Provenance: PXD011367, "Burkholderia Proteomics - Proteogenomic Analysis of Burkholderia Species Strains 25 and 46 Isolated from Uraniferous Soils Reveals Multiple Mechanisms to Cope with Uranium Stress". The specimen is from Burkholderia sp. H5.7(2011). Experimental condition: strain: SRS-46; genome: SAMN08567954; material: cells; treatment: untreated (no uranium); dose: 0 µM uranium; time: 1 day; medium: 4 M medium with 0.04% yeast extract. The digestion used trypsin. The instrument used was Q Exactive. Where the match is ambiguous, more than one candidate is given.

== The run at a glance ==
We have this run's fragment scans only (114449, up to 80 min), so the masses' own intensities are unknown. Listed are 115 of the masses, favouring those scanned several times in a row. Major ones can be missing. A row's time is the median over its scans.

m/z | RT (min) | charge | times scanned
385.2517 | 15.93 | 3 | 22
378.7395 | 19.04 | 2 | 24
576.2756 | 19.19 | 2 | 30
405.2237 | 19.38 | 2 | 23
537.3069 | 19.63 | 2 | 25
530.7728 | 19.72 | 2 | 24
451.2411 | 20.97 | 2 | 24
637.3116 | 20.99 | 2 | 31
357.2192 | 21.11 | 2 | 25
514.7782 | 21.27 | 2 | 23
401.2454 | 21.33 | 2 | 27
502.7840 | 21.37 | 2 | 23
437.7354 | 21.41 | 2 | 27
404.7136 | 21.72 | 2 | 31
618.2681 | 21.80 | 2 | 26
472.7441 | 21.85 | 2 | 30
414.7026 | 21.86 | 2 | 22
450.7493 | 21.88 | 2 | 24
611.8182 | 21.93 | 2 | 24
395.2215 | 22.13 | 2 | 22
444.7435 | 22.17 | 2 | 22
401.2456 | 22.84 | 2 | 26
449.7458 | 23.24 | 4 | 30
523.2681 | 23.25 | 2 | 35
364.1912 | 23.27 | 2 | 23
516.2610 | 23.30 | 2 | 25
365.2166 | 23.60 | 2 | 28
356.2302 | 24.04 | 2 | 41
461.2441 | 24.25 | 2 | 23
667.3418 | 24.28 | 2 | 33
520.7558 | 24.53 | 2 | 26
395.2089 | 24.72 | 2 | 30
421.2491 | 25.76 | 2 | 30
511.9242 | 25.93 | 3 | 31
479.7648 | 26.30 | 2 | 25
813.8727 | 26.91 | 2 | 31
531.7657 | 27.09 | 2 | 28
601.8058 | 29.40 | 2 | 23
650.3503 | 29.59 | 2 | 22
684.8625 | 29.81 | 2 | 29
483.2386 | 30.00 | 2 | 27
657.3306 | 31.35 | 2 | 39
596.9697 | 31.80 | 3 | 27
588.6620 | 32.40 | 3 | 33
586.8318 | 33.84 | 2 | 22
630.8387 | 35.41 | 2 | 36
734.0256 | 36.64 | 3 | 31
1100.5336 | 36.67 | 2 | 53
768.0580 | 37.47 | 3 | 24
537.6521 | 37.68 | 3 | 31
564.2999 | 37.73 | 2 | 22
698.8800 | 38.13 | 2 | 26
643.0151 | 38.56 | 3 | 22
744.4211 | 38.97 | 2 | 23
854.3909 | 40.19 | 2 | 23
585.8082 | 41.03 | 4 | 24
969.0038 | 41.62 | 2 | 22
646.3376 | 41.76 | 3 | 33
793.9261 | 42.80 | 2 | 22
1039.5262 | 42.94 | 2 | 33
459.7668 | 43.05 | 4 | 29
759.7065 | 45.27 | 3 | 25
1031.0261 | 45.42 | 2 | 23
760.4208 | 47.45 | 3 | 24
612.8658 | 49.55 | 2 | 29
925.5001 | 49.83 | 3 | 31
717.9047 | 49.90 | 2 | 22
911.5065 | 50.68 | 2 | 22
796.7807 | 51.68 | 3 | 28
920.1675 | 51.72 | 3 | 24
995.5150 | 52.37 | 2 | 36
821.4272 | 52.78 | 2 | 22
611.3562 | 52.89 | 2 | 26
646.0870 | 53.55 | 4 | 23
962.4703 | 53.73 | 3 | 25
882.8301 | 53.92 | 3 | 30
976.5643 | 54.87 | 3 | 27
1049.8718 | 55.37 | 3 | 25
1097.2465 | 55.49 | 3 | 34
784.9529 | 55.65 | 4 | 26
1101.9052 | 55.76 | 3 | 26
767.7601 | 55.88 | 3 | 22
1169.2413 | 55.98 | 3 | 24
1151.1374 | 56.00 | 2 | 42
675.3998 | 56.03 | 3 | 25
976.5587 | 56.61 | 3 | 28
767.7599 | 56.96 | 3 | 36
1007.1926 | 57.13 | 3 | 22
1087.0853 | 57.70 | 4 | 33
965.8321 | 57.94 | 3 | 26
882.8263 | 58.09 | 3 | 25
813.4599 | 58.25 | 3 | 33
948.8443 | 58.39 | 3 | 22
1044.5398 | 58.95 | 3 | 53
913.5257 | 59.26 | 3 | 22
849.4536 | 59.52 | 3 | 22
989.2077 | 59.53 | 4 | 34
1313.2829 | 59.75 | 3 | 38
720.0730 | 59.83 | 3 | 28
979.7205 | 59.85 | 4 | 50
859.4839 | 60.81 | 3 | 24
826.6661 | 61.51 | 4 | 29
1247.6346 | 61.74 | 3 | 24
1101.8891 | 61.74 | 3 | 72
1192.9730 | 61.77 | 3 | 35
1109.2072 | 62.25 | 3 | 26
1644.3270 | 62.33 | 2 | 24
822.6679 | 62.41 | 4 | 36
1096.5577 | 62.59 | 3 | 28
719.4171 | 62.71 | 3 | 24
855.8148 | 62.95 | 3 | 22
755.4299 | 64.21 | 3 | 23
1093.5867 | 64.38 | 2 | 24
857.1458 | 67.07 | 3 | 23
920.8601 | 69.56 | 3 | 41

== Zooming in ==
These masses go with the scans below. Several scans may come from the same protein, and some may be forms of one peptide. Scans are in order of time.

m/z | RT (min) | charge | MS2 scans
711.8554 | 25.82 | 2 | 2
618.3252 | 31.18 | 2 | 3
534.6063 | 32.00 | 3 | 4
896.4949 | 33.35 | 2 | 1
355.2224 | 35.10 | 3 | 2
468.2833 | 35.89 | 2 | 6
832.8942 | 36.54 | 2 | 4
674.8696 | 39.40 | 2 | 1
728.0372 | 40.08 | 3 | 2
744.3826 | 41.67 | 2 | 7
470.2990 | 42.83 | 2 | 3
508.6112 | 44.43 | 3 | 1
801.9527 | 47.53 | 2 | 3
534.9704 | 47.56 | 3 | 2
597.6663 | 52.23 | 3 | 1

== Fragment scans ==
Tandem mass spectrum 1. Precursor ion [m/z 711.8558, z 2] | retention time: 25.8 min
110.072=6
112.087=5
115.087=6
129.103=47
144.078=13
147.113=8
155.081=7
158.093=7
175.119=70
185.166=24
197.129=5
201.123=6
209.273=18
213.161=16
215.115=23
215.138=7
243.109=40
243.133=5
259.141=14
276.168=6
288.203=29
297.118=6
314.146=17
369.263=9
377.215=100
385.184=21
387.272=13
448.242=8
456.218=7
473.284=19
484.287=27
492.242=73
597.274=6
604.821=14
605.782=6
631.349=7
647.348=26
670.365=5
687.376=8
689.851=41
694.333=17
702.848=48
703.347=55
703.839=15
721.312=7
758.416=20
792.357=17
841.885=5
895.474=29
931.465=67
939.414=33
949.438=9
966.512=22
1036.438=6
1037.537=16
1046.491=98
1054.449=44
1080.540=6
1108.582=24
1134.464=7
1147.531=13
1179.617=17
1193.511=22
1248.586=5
Likeliest peptide: VLRDFANDDTTR [99%]
Annotation:
175.119,y1
276.168,y2
377.215,y3
492.242,y4
721.312,y6
792.357,y7
939.414,y8
1054.449,y9
605.782,y10^2
213.161,b2
369.263,b3
484.287,b4
631.349,b5
931.465,b8
1046.491,b9
1147.531,b10
1248.586,b11
158.093,y1-NH3
259.141,y2-NH3
1036.438,y9-H2O
1193.511,y10-NH3
597.274,y10-NH3^2
185.166,a2
702.848,p-H2O^2
703.347,p-NH3^2
112.087,imm R-NH3

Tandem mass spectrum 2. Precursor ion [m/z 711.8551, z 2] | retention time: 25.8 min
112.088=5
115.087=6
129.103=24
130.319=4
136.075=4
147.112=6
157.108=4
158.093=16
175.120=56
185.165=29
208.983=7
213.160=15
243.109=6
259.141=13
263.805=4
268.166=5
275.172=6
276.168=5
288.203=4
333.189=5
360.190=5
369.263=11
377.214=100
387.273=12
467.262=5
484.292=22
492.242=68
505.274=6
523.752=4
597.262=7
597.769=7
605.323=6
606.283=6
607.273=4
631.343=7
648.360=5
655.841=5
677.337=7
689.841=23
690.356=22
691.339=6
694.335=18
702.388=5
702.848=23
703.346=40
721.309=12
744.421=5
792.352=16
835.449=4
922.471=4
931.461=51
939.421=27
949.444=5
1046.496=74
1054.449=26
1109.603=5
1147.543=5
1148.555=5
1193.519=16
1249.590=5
Same precursor as scan 1 and at about the same time. The peaks in common include scan 1's y1, y2, y3, y4, y6, y7, y8 and y9.
Likeliest peptide: VLRDFANDDTTR [99%]
Annotation:
175.120,y1
276.168,y2
377.214,y3
492.242,y4
607.273,y5
721.309,y6
792.352,y7
939.421,y8
1054.449,y9
213.160,b2
369.263,b3
484.292,b4
702.388,b6
931.461,b8
1046.496,b9
523.752,b9^2
1147.543,b10
157.108,y1-H2O
158.093,y1-NH3
259.141,y2-NH3
360.190,y3-NH3
1193.519,y10-NH3
597.262,y10-NH3^2
467.262,b4-NH3
185.165,a2
702.848,p-H2O^2
703.346,p-NH3^2
112.088,imm R-NH3
597.769,y10-NH3^2+i
1148.555,b10+i

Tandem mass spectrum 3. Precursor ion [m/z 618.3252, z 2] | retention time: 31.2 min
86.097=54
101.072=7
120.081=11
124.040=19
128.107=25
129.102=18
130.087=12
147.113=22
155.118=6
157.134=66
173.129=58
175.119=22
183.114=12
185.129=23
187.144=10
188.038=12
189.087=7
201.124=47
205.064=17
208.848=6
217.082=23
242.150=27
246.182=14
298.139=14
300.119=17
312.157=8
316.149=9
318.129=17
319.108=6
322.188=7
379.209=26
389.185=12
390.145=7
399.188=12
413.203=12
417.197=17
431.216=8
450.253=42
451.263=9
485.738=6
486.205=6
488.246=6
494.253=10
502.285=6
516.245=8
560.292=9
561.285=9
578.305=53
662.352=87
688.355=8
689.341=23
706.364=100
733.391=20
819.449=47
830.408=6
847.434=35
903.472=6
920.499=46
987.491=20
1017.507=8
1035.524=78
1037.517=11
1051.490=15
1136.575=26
Likeliest peptide: VTDTLQQAGFR [99%]
Annotation:
175.119,y1
322.188,y2
379.209,y3
578.305,y5
706.364,y6
819.449,y7
920.499,y8
1035.524,y9
1136.575,y10
201.124,b2
316.149,b3
417.197,b4
689.341,y6-NH3
903.472,y8-NH3
1017.507,y9-H2O
183.114,b2-H2O
298.139,b3-H2O
399.188,b4-H2O
173.129,a2
189.087,internal TD-CO
217.082,internal TD
300.119,internal TDT-H2O
318.129,internal TDT
431.216,internal TDTL
86.097,imm L/I
101.072,imm Q
120.081,imm F
Another precursor seems to contribute: ALGM[Oxidation]NAPDGFVK/2 at m/z 618.31, with y1 147.113, b2 185.129, b3 242.150, y2 246.182, b4 389.185, y6 662.352, y7 733.391, y8 847.434, y10 1051.490

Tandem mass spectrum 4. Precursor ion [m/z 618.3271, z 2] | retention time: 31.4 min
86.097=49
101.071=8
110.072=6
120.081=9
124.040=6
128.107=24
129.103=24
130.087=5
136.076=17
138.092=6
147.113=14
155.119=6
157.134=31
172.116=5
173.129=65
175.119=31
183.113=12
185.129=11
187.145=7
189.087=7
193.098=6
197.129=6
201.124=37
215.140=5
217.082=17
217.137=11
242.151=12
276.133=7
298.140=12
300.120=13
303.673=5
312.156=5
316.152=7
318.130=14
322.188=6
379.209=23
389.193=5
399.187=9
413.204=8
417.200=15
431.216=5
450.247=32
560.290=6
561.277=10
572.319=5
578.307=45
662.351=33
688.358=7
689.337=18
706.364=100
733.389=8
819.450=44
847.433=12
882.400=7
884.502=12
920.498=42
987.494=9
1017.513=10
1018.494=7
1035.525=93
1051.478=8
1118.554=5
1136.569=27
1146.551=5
Same precursor as scan 3 and at about the same time. Shared peaks include scan 3's y2, y3, y5, y6, y7, y8, y9 and y10.
Likeliest peptide: VTDTLQQAGFR [99%]
Annotation:
175.119,y1
322.188,y2
379.209,y3
450.247,y4
578.307,y5
706.364,y6
819.450,y7
920.498,y8
1035.525,y9
1136.569,y10
201.124,b2
316.152,b3
417.200,b4
561.277,y5-NH3
689.337,y6-NH3
1017.513,y9-H2O
1018.494,y9-NH3
1118.554,y10-H2O
183.113,b2-H2O
298.140,b3-H2O
399.187,b4-H2O
173.129,a2
187.145,internal TL-CO
189.087,internal TD-CO
197.129,internal TL-H2O
215.140,internal TL
217.082,internal TD
276.133,internal AGF
300.120,internal TDT-H2O
318.130,internal TDT
431.216,internal TDTL
86.097,imm L/I
101.071,imm Q
120.081,imm F
Another precursor seems to contribute: ALGM[Oxidation]NAPDGFVK/2 at m/z 618.31, with y1 147.113, b2 185.129, b3 242.151, y6 662.351, y7 733.389, y8 847.433

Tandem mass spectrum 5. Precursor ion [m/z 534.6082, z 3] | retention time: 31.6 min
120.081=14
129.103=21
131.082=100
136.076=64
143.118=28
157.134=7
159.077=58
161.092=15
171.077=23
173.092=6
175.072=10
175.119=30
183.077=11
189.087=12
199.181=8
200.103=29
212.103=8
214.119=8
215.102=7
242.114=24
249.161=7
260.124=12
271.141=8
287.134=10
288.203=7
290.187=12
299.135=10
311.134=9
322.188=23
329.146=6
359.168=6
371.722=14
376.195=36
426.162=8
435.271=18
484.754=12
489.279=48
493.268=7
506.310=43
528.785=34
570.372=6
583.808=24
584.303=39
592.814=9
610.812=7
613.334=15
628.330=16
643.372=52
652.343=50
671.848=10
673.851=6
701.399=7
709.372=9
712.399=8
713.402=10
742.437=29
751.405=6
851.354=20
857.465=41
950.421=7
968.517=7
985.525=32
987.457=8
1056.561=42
Likeliest peptide: SATSAQAQDVHAFLR [99%]
Annotation:
175.119,y1
288.203,y2
435.271,y3
506.310,y4
643.372,y5
322.188,y5^2
742.437,y6
371.722,y6^2
857.465,y7
985.525,y8
493.268,y8^2
1056.561,y9
528.785,y9^2
592.814,y10^2
628.330,y11^2
671.848,y12^2
159.077,b2
260.124,b3
489.279,y4-NH3
484.754,y8-NH3^2
583.808,y10-H2O^2
584.303,y10-NH3^2
242.114,b3-H2O
329.146,b4-H2O
131.082,a2
161.092,internal TS-CO
171.077,internal TS-H2O
173.092,internal AT
189.087,internal TS
200.103,internal AQ
215.102,internal DV
271.141,internal AQA
287.134,internal SAQ
120.081,imm F

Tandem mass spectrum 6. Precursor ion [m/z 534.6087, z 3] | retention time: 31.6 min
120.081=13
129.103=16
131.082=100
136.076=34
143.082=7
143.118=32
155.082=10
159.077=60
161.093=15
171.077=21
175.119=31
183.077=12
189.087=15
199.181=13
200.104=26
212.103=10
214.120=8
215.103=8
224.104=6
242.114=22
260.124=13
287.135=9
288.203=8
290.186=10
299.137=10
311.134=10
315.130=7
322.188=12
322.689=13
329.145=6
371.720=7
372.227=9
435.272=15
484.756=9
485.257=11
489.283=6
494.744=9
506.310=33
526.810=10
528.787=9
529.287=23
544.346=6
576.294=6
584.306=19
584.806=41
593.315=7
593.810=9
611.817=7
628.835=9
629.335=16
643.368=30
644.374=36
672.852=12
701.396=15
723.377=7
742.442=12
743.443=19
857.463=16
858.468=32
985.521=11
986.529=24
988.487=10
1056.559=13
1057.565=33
Same precursor as scan 5 and at about the same time. Recurring here: scan 5's y5, y5^2, y6, y6^2, y7, y8, y9 and y9^2.
Likeliest peptide: SATSAQAQDVHAFLR [99%]
Annotation:
175.119,y1
288.203,y2
435.272,y3
506.310,y4
643.368,y5
322.188,y5^2
742.442,y6
371.720,y6^2
857.463,y7
985.521,y8
1056.559,y9
528.787,y9^2
159.077,b2
260.124,b3
489.283,y4-NH3
484.756,y8-NH3^2
242.114,b3-H2O
329.145,b4-H2O
131.082,a2
161.093,internal TS-CO
171.077,internal TS-H2O
189.087,internal TS
200.104,internal AQ
215.103,internal DV
287.135,internal SAQ
315.130,internal AQD
120.081,imm F

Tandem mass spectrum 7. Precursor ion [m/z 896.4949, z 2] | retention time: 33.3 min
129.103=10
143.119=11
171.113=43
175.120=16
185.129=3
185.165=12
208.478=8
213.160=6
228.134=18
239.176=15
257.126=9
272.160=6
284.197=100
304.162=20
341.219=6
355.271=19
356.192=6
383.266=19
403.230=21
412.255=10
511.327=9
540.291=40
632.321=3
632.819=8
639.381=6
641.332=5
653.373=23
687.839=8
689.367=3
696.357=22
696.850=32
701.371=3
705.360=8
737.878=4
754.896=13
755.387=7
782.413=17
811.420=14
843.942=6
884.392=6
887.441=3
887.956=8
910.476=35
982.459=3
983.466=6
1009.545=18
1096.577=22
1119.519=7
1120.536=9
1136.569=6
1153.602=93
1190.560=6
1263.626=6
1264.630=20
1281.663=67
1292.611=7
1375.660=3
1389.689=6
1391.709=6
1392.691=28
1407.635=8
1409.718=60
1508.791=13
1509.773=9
Likeliest peptide: no peptide assigned

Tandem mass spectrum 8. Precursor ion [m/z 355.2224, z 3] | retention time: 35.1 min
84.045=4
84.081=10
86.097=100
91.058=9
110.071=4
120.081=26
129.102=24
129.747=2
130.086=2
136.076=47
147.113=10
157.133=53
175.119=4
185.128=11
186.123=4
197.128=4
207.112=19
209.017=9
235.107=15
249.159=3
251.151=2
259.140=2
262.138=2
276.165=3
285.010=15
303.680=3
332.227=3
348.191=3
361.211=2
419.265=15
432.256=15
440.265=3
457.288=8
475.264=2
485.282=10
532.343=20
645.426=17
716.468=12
Likeliest peptide: AIYAILSGKK [99%]
Annotation:
147.113,y1
332.227,y3
419.265,y4
532.343,y5
645.426,y6
716.468,y7
440.265,y8^2
185.128,b2
348.191,b3
129.102,y1-H2O
130.086,y1-NH3
157.133,a2
186.123,internal GK
207.112,internal YA-CO
235.107,internal YA
84.081,imm K-NH3
86.097,imm L/I
136.076,imm Y

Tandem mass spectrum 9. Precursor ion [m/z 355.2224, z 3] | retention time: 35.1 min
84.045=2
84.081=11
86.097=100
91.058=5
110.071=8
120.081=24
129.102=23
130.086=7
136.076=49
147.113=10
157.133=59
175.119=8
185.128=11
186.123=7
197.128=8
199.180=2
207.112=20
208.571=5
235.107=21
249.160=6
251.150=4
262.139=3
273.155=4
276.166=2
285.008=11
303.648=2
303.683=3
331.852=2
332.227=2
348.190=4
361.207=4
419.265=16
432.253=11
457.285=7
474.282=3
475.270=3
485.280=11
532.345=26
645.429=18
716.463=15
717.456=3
The same precursor as scan 8 and at about the same time. Shared peaks include that scan's b2, b3, y1, y3, y4, y5, y6 and y7.
Likeliest peptide: AIYAILSGKK [99%]
Annotation:
147.113,y1
332.227,y3
419.265,y4
532.345,y5
645.429,y6
716.463,y7
185.128,b2
348.190,b3
129.102,y1-H2O
130.086,y1-NH3
157.133,a2
186.123,internal GK
207.112,internal YA-CO
235.107,internal YA
273.155,internal SGK
84.081,imm K-NH3
86.097,imm L/I
136.076,imm Y

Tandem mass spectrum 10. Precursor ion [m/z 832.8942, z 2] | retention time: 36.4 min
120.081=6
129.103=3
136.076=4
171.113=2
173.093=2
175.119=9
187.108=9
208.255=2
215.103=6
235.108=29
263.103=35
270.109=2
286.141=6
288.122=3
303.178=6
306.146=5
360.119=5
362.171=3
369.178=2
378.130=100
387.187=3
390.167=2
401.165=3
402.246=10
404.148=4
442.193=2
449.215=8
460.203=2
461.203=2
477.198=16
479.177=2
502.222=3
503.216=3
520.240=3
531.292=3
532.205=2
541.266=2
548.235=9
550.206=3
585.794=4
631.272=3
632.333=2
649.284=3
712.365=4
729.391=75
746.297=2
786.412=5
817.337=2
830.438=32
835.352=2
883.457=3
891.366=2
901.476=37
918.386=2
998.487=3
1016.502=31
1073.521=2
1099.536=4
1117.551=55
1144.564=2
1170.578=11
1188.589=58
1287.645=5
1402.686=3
Likeliest peptide: DFDVATDATPTEVQR [99%]
Annotation:
175.119,y1
303.178,y2
402.246,y3
531.292,y4
632.333,y5
729.391,y6
830.438,y7
901.476,y8
1016.502,y9
1117.551,y10
1188.589,y11
1287.645,y12
1402.686,y13
263.103,b2
378.130,b3
477.198,b4
548.235,b5
649.284,b6
835.352,b8
712.365,y6-NH3
883.457,y8-H2O
998.487,y9-H2O
1099.536,y10-H2O
1170.578,y11-H2O
585.794,y11-H2O^2
360.119,b3-H2O
631.272,b6-H2O
746.297,b7-H2O
817.337,b8-H2O
918.386,b9-H2O
235.108,a2
520.240,a5
171.113,internal VA
173.093,internal AT
187.108,internal DV-CO
215.103,internal DV
286.141,internal DVA
362.171,internal FDV
387.187,internal DVAT
120.081,imm F

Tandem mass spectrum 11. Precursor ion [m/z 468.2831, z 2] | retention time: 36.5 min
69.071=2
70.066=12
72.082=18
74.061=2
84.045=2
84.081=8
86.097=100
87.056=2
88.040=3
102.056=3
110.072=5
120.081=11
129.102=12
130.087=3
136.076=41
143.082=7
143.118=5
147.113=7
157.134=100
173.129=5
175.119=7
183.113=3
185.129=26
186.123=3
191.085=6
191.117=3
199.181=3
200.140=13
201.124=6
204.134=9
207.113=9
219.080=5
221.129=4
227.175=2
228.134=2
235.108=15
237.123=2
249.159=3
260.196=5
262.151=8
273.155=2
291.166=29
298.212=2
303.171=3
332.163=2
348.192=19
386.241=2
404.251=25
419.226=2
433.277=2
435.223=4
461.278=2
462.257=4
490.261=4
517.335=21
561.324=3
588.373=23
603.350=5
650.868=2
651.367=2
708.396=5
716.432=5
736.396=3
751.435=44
Relative to scan 8, the neutral mass is about 128.09 Da lighter. The peaks in common include that scan's b2, b3 and y1. Shifted by that mass: that scan's y3 to 204.134 (y2 here), y4 to 291.166 (y3 here), y5 to 404.251 (y4 here), y6 to 517.335 (y5 here), y7 to 588.373 (y6 here).
Likeliest peptide: AIYAILSGK [99%]
Annotation:
147.113,y1
204.134,y2
291.166,y3
404.251,y4
517.335,y5
588.373,y6
751.435,y7
185.129,b2
348.192,b3
419.226,b4
129.102,y1-H2O
130.087,y1-NH3
186.123,y2-H2O
273.155,y3-H2O
386.241,y4-H2O
157.134,a2
173.129,internal LS-CO
183.113,internal LS-H2O
199.181,internal IL-CO
201.124,internal LS
207.113,internal YA-CO
227.175,internal IL
235.108,internal YA
298.212,internal AIL
461.278,internal IYAI
84.081,imm K-NH3
86.097,imm L/I
136.076,imm Y

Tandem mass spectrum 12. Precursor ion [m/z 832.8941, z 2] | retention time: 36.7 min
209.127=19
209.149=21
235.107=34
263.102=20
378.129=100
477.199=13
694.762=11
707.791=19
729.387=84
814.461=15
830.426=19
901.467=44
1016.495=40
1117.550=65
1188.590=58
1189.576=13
The same precursor as scan 10 and at about the same time. Shared peaks include scan 10's b3, b4, y6, y7, y8, y9, y10 and y11.
Likeliest peptide: DFDVATDATPTEVQR [99%]
Annotation:
729.387,y6
830.426,y7
901.467,y8
1016.495,y9
1117.550,y10
1188.590,y11
263.102,b2
378.129,b3
477.199,b4
235.107,a2

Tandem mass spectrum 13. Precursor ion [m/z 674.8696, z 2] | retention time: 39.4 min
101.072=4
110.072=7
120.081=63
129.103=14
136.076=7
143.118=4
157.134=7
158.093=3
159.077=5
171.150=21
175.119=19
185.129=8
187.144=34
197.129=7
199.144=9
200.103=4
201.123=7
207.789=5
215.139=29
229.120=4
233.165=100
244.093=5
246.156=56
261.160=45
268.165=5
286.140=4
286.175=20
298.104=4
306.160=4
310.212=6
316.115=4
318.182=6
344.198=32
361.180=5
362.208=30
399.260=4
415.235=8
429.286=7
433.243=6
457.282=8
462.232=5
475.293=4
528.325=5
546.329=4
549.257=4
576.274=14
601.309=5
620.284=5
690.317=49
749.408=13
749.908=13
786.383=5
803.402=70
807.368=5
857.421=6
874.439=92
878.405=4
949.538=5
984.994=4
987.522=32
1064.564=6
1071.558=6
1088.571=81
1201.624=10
Likeliest peptide: FITLALNNTDAR [99%]
Annotation:
175.119,y1
246.156,y2
361.180,y3
462.232,y4
576.274,y5
690.317,y6
803.402,y7
874.439,y8
987.522,y9
1088.571,y10
261.160,b2
362.208,b3
475.293,b4
546.329,b5
158.093,y1-NH3
857.421,y8-NH3
344.198,b3-H2O
457.282,b4-H2O
233.165,a2
157.134,internal LA-CO
185.129,internal LA
187.144,internal IT-CO
197.129,internal IT-H2O
215.139,internal IT
268.165,internal TLA-H2O
286.175,internal TLA
399.260,internal ITLA
120.081,imm F

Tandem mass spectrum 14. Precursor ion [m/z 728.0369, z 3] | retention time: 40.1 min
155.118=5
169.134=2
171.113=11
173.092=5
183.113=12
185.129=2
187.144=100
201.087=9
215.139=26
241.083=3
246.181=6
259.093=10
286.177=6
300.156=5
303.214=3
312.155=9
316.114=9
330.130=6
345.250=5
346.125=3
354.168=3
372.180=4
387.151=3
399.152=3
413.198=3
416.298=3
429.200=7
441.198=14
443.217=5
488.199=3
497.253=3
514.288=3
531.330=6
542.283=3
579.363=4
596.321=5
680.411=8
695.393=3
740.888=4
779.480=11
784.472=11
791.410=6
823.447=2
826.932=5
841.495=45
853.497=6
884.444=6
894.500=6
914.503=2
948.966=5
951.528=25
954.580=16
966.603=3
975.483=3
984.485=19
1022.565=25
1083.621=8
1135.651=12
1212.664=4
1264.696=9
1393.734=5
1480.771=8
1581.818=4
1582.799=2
Likeliest peptide: unassigned

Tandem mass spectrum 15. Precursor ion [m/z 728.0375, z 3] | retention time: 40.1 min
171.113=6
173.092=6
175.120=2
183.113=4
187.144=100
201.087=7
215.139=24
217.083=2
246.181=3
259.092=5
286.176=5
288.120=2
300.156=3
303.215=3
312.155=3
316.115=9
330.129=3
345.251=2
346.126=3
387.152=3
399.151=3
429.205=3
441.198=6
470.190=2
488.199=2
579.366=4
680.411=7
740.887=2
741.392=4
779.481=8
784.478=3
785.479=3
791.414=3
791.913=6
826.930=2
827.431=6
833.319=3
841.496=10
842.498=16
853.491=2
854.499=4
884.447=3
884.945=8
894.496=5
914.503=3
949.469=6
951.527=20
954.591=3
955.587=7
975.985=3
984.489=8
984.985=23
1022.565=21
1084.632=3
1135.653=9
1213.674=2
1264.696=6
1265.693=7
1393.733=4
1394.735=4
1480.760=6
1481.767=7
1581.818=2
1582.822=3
Likeliest peptide: no confident match

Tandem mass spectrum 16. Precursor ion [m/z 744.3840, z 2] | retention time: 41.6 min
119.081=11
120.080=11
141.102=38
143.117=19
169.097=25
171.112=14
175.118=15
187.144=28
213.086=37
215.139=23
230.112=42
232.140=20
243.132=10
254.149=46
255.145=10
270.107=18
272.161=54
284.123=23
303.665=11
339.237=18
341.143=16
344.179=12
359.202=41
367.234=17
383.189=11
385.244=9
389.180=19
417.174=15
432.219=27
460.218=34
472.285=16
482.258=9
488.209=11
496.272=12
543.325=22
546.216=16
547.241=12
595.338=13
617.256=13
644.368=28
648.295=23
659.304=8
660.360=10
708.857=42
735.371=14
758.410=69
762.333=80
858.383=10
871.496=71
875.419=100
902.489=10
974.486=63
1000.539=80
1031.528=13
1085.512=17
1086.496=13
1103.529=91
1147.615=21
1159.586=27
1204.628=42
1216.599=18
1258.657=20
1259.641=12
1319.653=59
Likeliest peptide: APDGFELNTALSPR [99%]
Annotation:
175.118,y1
359.202,y3
472.285,y4
543.325,y5
644.368,y6
758.410,y7
871.496,y8
1000.539,y9
1147.615,y10
1204.628,y11
1319.653,y12
708.857,y13^2
169.097,b2
284.123,b3
341.143,b4
488.209,b5
617.256,b6
255.145,y2-NH3
141.102,a2
460.218,a5
735.371,p-H2O^2
254.149,internal ALS-H2O
270.107,internal PDG
272.161,internal ALS
417.174,internal PDGF
546.216,internal PDGFE
659.304,internal PDGFEL
120.080,imm F
Another precursor seems to contribute: TQVGAEEIAEVVSR/2 at m/z 744.39, with b2 230.112, y6 660.360, y8 902.489, y9 1031.528, y11 1159.586, y12 1258.657

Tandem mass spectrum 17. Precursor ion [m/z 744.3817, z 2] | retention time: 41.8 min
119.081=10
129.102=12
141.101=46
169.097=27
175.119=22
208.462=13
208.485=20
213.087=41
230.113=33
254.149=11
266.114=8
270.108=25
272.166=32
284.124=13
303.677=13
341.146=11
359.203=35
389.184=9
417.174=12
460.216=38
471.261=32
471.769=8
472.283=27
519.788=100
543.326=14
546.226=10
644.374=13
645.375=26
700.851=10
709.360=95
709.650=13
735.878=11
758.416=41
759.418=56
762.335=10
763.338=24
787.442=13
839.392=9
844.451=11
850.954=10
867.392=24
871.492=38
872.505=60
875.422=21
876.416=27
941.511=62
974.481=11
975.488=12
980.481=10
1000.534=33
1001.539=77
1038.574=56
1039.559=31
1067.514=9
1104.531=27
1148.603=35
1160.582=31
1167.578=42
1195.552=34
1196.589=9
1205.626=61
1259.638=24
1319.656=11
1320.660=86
Same precursor as scan 16 and at about the same time. Shared peaks include scan 16's y3, y4, y5, y6, y7, y8, y9 and y12.
Likeliest peptide: APDGFELNTALSPR [99%]
Annotation:
175.119,y1
359.203,y3
472.283,y4
543.326,y5
644.374,y6
758.416,y7
871.492,y8
1000.534,y9
1319.656,y12
169.097,b2
284.124,b3
341.146,b4
266.114,b3-H2O
141.101,a2

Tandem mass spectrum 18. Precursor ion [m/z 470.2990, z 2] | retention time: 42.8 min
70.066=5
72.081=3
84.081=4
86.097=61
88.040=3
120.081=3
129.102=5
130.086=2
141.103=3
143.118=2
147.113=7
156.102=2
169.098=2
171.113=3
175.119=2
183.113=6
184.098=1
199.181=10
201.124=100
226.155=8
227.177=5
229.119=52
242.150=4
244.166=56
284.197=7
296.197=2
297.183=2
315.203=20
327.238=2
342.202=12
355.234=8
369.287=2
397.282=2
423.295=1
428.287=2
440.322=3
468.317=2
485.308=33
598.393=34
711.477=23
Likeliest peptide: DLLLGIAPK [99%]
Annotation:
147.113,y1
244.166,y2
315.203,y3
428.287,y4
485.308,y5
598.393,y6
711.477,y7
229.119,b2
342.202,b3
129.102,y1-H2O
130.086,y1-NH3
226.155,y2-H2O
88.040,a1
201.124,a2
141.103,internal AP-CO
143.118,internal LG-CO
169.098,internal AP
171.113,internal LG
199.181,internal LL-CO
227.177,internal LL
242.150,internal GIA
284.197,internal LLG
355.234,internal LGIA
397.282,internal LLLG
70.066,imm P
84.081,imm K-NH3
86.097,imm L/I

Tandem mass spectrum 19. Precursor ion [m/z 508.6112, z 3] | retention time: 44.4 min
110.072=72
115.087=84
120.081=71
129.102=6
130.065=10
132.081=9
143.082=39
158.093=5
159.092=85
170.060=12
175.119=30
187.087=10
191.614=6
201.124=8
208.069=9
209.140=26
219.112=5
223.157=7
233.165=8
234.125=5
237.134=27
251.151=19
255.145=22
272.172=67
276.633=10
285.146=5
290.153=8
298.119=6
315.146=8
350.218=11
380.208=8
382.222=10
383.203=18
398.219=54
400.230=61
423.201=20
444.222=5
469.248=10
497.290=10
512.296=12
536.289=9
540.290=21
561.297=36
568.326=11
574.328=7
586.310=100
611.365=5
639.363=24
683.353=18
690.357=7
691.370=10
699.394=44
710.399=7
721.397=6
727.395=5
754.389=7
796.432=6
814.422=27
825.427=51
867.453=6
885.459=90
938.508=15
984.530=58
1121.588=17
Likeliest peptide: AAFLHVADIWQPR [99%]
Annotation:
175.119,y1
272.172,y2
400.230,y3
586.310,y4
699.394,y5
814.422,y6
885.459,y7
984.530,y8
1121.588,y9
561.297,y9^2
691.370,y11^2
143.082,b2
290.153,b3
540.290,b5
639.363,b6
710.399,b7
825.427,b8
938.508,b9
158.093,y1-NH3
255.145,y2-NH3
382.222,y3-H2O
383.203,y3-NH3
285.146,y4-NH3^2
867.453,y7-H2O
115.087,a2
512.296,a5
611.365,a6
209.140,internal HV-CO
219.112,internal AF
223.157,internal LH-CO
237.134,internal HV
251.151,internal LH
315.146,internal WQ
350.218,internal LHV
398.219,internal FLH
423.201,internal HVAD
497.290,internal FLHV
110.072,imm H
120.081,imm F
159.092,imm W

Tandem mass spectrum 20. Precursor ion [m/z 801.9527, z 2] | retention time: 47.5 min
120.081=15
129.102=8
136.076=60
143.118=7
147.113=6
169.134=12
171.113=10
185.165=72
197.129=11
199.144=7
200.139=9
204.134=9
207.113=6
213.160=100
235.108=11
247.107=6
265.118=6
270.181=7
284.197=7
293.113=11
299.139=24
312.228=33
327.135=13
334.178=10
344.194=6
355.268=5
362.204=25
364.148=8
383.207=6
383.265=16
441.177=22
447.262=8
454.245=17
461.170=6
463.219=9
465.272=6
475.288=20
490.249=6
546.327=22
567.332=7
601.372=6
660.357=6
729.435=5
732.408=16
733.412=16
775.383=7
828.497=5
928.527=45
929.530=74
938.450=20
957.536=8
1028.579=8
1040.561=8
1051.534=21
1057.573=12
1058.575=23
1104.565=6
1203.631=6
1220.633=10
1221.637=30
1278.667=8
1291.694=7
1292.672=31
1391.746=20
Likeliest peptide: IVVAYEPVWAIGTGK [99%]
Annotation:
147.113,y1
204.134,y2
362.204,y4
475.288,y5
732.408,y7
928.527,y9
1220.633,y11
213.160,b2
312.228,b3
383.265,b4
546.327,b5
1057.573,b9
129.102,y1-H2O
344.194,y4-H2O
185.165,a2
355.268,a4
143.118,internal VA-CO
169.134,internal PV-CO
171.113,internal VA
197.129,internal PV
199.144,internal VV
207.113,internal AY-CO
235.108,internal AY
265.118,internal YE-CO
270.181,internal VVA
293.113,internal YE
334.178,internal VAY
364.148,internal AYE
383.207,internal PVW
454.245,internal PVWA
463.219,internal VAYE
567.332,internal PVWAI
136.076,imm Y
Another precursor seems to contribute: YYNIIYDAVDEVK/2 at m/z 802.90, with b2 327.135, b3 441.177, y4 490.249, y6 660.357, y7 775.383, y8 938.450, y9 1051.534, y11 1278.667

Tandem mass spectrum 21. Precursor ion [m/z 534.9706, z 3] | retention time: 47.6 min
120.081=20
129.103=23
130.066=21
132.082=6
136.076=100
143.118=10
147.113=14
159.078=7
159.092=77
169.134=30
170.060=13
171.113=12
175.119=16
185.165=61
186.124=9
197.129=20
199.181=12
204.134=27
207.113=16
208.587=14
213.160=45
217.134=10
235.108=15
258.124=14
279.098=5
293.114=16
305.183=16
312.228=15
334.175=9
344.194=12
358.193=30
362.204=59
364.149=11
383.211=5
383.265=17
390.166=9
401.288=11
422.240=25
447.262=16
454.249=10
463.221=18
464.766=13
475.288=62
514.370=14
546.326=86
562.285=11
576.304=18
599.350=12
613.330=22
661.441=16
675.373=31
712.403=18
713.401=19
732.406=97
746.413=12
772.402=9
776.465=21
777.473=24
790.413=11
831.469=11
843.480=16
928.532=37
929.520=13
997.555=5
The same neutral mass as scan 20, at another charge and at about the same time. The peaks in common include that scan's b4, b5, y1, y2, y4, y5, y7 and y9.
Likeliest peptide: IVVAYEPVWAIGTGK [99%]
Annotation:
147.113,y1
204.134,y2
305.183,y3
362.204,y4
475.288,y5
732.406,y7
831.469,y8
928.532,y9
464.766,y9^2
213.160,b2
312.228,b3
383.265,b4
546.326,b5
675.373,b6
129.103,y1-H2O
186.124,y2-H2O
344.194,y4-H2O
358.193,y7-NH3^2
185.165,a2
143.118,internal VA-CO
159.078,internal GT
169.134,internal PV-CO
171.113,internal VA
197.129,internal PV
207.113,internal AY-CO
235.108,internal AY
258.124,internal WA
293.114,internal YE
334.175,internal VAY
364.149,internal AYE
383.211,internal PVW
390.166,internal YEP
454.249,internal PVWA
463.221,internal VAYE
136.076,imm Y
159.092,imm W
Another precursor seems to contribute: AGYDFLLLR/2 at m/z 534.30, with y1 175.119, y3 401.288, y4 514.370, y5 661.441, y6 776.465

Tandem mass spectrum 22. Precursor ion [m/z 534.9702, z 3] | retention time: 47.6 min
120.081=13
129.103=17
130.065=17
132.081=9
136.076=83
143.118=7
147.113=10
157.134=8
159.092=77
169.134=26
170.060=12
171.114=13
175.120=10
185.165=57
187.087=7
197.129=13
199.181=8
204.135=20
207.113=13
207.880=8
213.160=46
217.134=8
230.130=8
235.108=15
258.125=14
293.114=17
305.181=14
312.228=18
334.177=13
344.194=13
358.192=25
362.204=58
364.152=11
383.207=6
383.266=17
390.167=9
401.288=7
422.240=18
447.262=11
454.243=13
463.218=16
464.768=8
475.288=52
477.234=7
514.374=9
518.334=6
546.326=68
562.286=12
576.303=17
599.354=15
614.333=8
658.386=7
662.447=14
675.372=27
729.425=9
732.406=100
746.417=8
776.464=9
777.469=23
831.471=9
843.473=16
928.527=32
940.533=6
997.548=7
Same precursor as scan 21 and at about the same time. Shared peaks include that scan's y2, y3, y4, y5, y7, y8, y9 and y9^2.
Likeliest peptide: IVVAYEPVWAIGTGK [99%]
Annotation:
147.113,y1
204.135,y2
305.181,y3
362.204,y4
475.288,y5
732.406,y7
831.471,y8
928.527,y9
464.768,y9^2
213.160,b2
312.228,b3
383.266,b4
546.326,b5
675.372,b6
129.103,y1-H2O
344.194,y4-H2O
358.192,y7-NH3^2
185.165,a2
518.334,a5
143.118,internal VA-CO
169.134,internal PV-CO
171.114,internal VA
197.129,internal PV
207.113,internal AY-CO
230.130,internal WA-CO
235.108,internal AY
258.125,internal WA
293.114,internal YE
334.177,internal VAY
364.152,internal AYE
383.207,internal PVW
390.167,internal YEP
454.243,internal PVWA
463.218,internal VAYE
136.076,imm Y
159.092,imm W

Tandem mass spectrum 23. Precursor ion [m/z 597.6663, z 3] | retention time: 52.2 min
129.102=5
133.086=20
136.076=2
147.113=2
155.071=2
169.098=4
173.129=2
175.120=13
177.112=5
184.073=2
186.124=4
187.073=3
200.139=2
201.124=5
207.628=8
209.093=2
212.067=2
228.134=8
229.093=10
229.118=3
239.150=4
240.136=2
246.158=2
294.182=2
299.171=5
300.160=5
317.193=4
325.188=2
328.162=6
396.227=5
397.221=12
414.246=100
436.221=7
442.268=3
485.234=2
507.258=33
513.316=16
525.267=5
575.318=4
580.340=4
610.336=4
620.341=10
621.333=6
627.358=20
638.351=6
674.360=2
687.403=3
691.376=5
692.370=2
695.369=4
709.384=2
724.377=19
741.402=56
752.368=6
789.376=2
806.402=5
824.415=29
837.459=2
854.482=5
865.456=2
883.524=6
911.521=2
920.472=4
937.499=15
Likeliest peptide: EPINALADLINNVPAAR [99%]
Annotation:
175.120,y1
246.158,y2
317.193,y3
414.246,y4
207.628,y4^2
513.316,y5
627.358,y6
741.402,y7
854.482,y8
525.267,b5
638.351,b6
709.384,b7
824.415,b8
937.499,b9
397.221,y4-NH3
610.336,y6-NH3
724.377,y7-NH3
837.459,y8-NH3
209.093,b2-H2O
436.221,b4-H2O
507.258,b5-H2O
620.341,b6-H2O
691.376,b7-H2O
692.370,b7-NH3
806.402,b8-H2O
920.472,b9-NH3
169.098,internal PA
187.073,internal AD
200.139,internal IN-CO
201.124,internal DL-CO
228.134,internal IN
229.093,internal NN
229.118,internal DL
240.136,internal PAA
299.171,internal INA
325.188,internal PIN
328.162,internal NNV
396.227,internal PINA

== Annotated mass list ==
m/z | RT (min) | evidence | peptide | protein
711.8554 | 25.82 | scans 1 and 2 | VLRDFANDDTTR | Ribonuclease G (A0A0J5WKM4)
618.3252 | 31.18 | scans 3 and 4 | VTDTLQQAGFR | pcnB
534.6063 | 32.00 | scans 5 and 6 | SATSAQAQDVHAFLR | tpiA
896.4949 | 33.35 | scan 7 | unlabelled | -
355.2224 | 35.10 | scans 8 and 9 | AIYAILSGKK | rnr
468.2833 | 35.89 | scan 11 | AIYAILSGK | rnr
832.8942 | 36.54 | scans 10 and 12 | DFDVATDATPTEVQR | pcnB
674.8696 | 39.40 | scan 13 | FITLALNNTDAR | pcnB
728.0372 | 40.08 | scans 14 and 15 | unlabelled | -
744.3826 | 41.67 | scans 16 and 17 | APDGFELNTALSPR | rnr
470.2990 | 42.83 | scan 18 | DLLLGIAPK | pcnB
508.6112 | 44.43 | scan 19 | AAFLHVADIWQPR | Ribonuclease G (A0A0J5WKM4)
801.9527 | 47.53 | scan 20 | IVVAYEPVWAIGTGK | tpiA
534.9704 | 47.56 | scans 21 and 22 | IVVAYEPVWAIGTGK | tpiA
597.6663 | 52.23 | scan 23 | EPINALADLINNVPAAR | pcnB

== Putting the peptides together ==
- Scans 1, 2 and 19: 2 peptides of Ribonuclease G (VL15_25480, A0A0J5WKM4, Burkholderia cepacia). These scans cover residues 65-77 and 219-230 of its 489 residues.
- Scans 3, 4, 10, 12, 13, 18 and 23: 5 peptides of Poly(A) polymerase I (pcnB, A0A2S8J2X0, Burkholderia cepacia). These scans cover residues 74-84, 94-117, 268-284 and 330-341 of its 512 residues.
- Scans 5, 6, 20, 21 and 22: 2 peptides of Triosephosphate isomerase (tpiA, A0AAX2RMD4, Burkholderia cepacia). These scans cover residues 166-195 of its 251 residues.
- Scans 8, 9, 11, 16 and 17: 3 peptides of Ribonuclease R (rnr, A0A8I1APQ7, Burkholderia cepacia). These scans cover residues 573-582 and 587-600 of its 830 residues.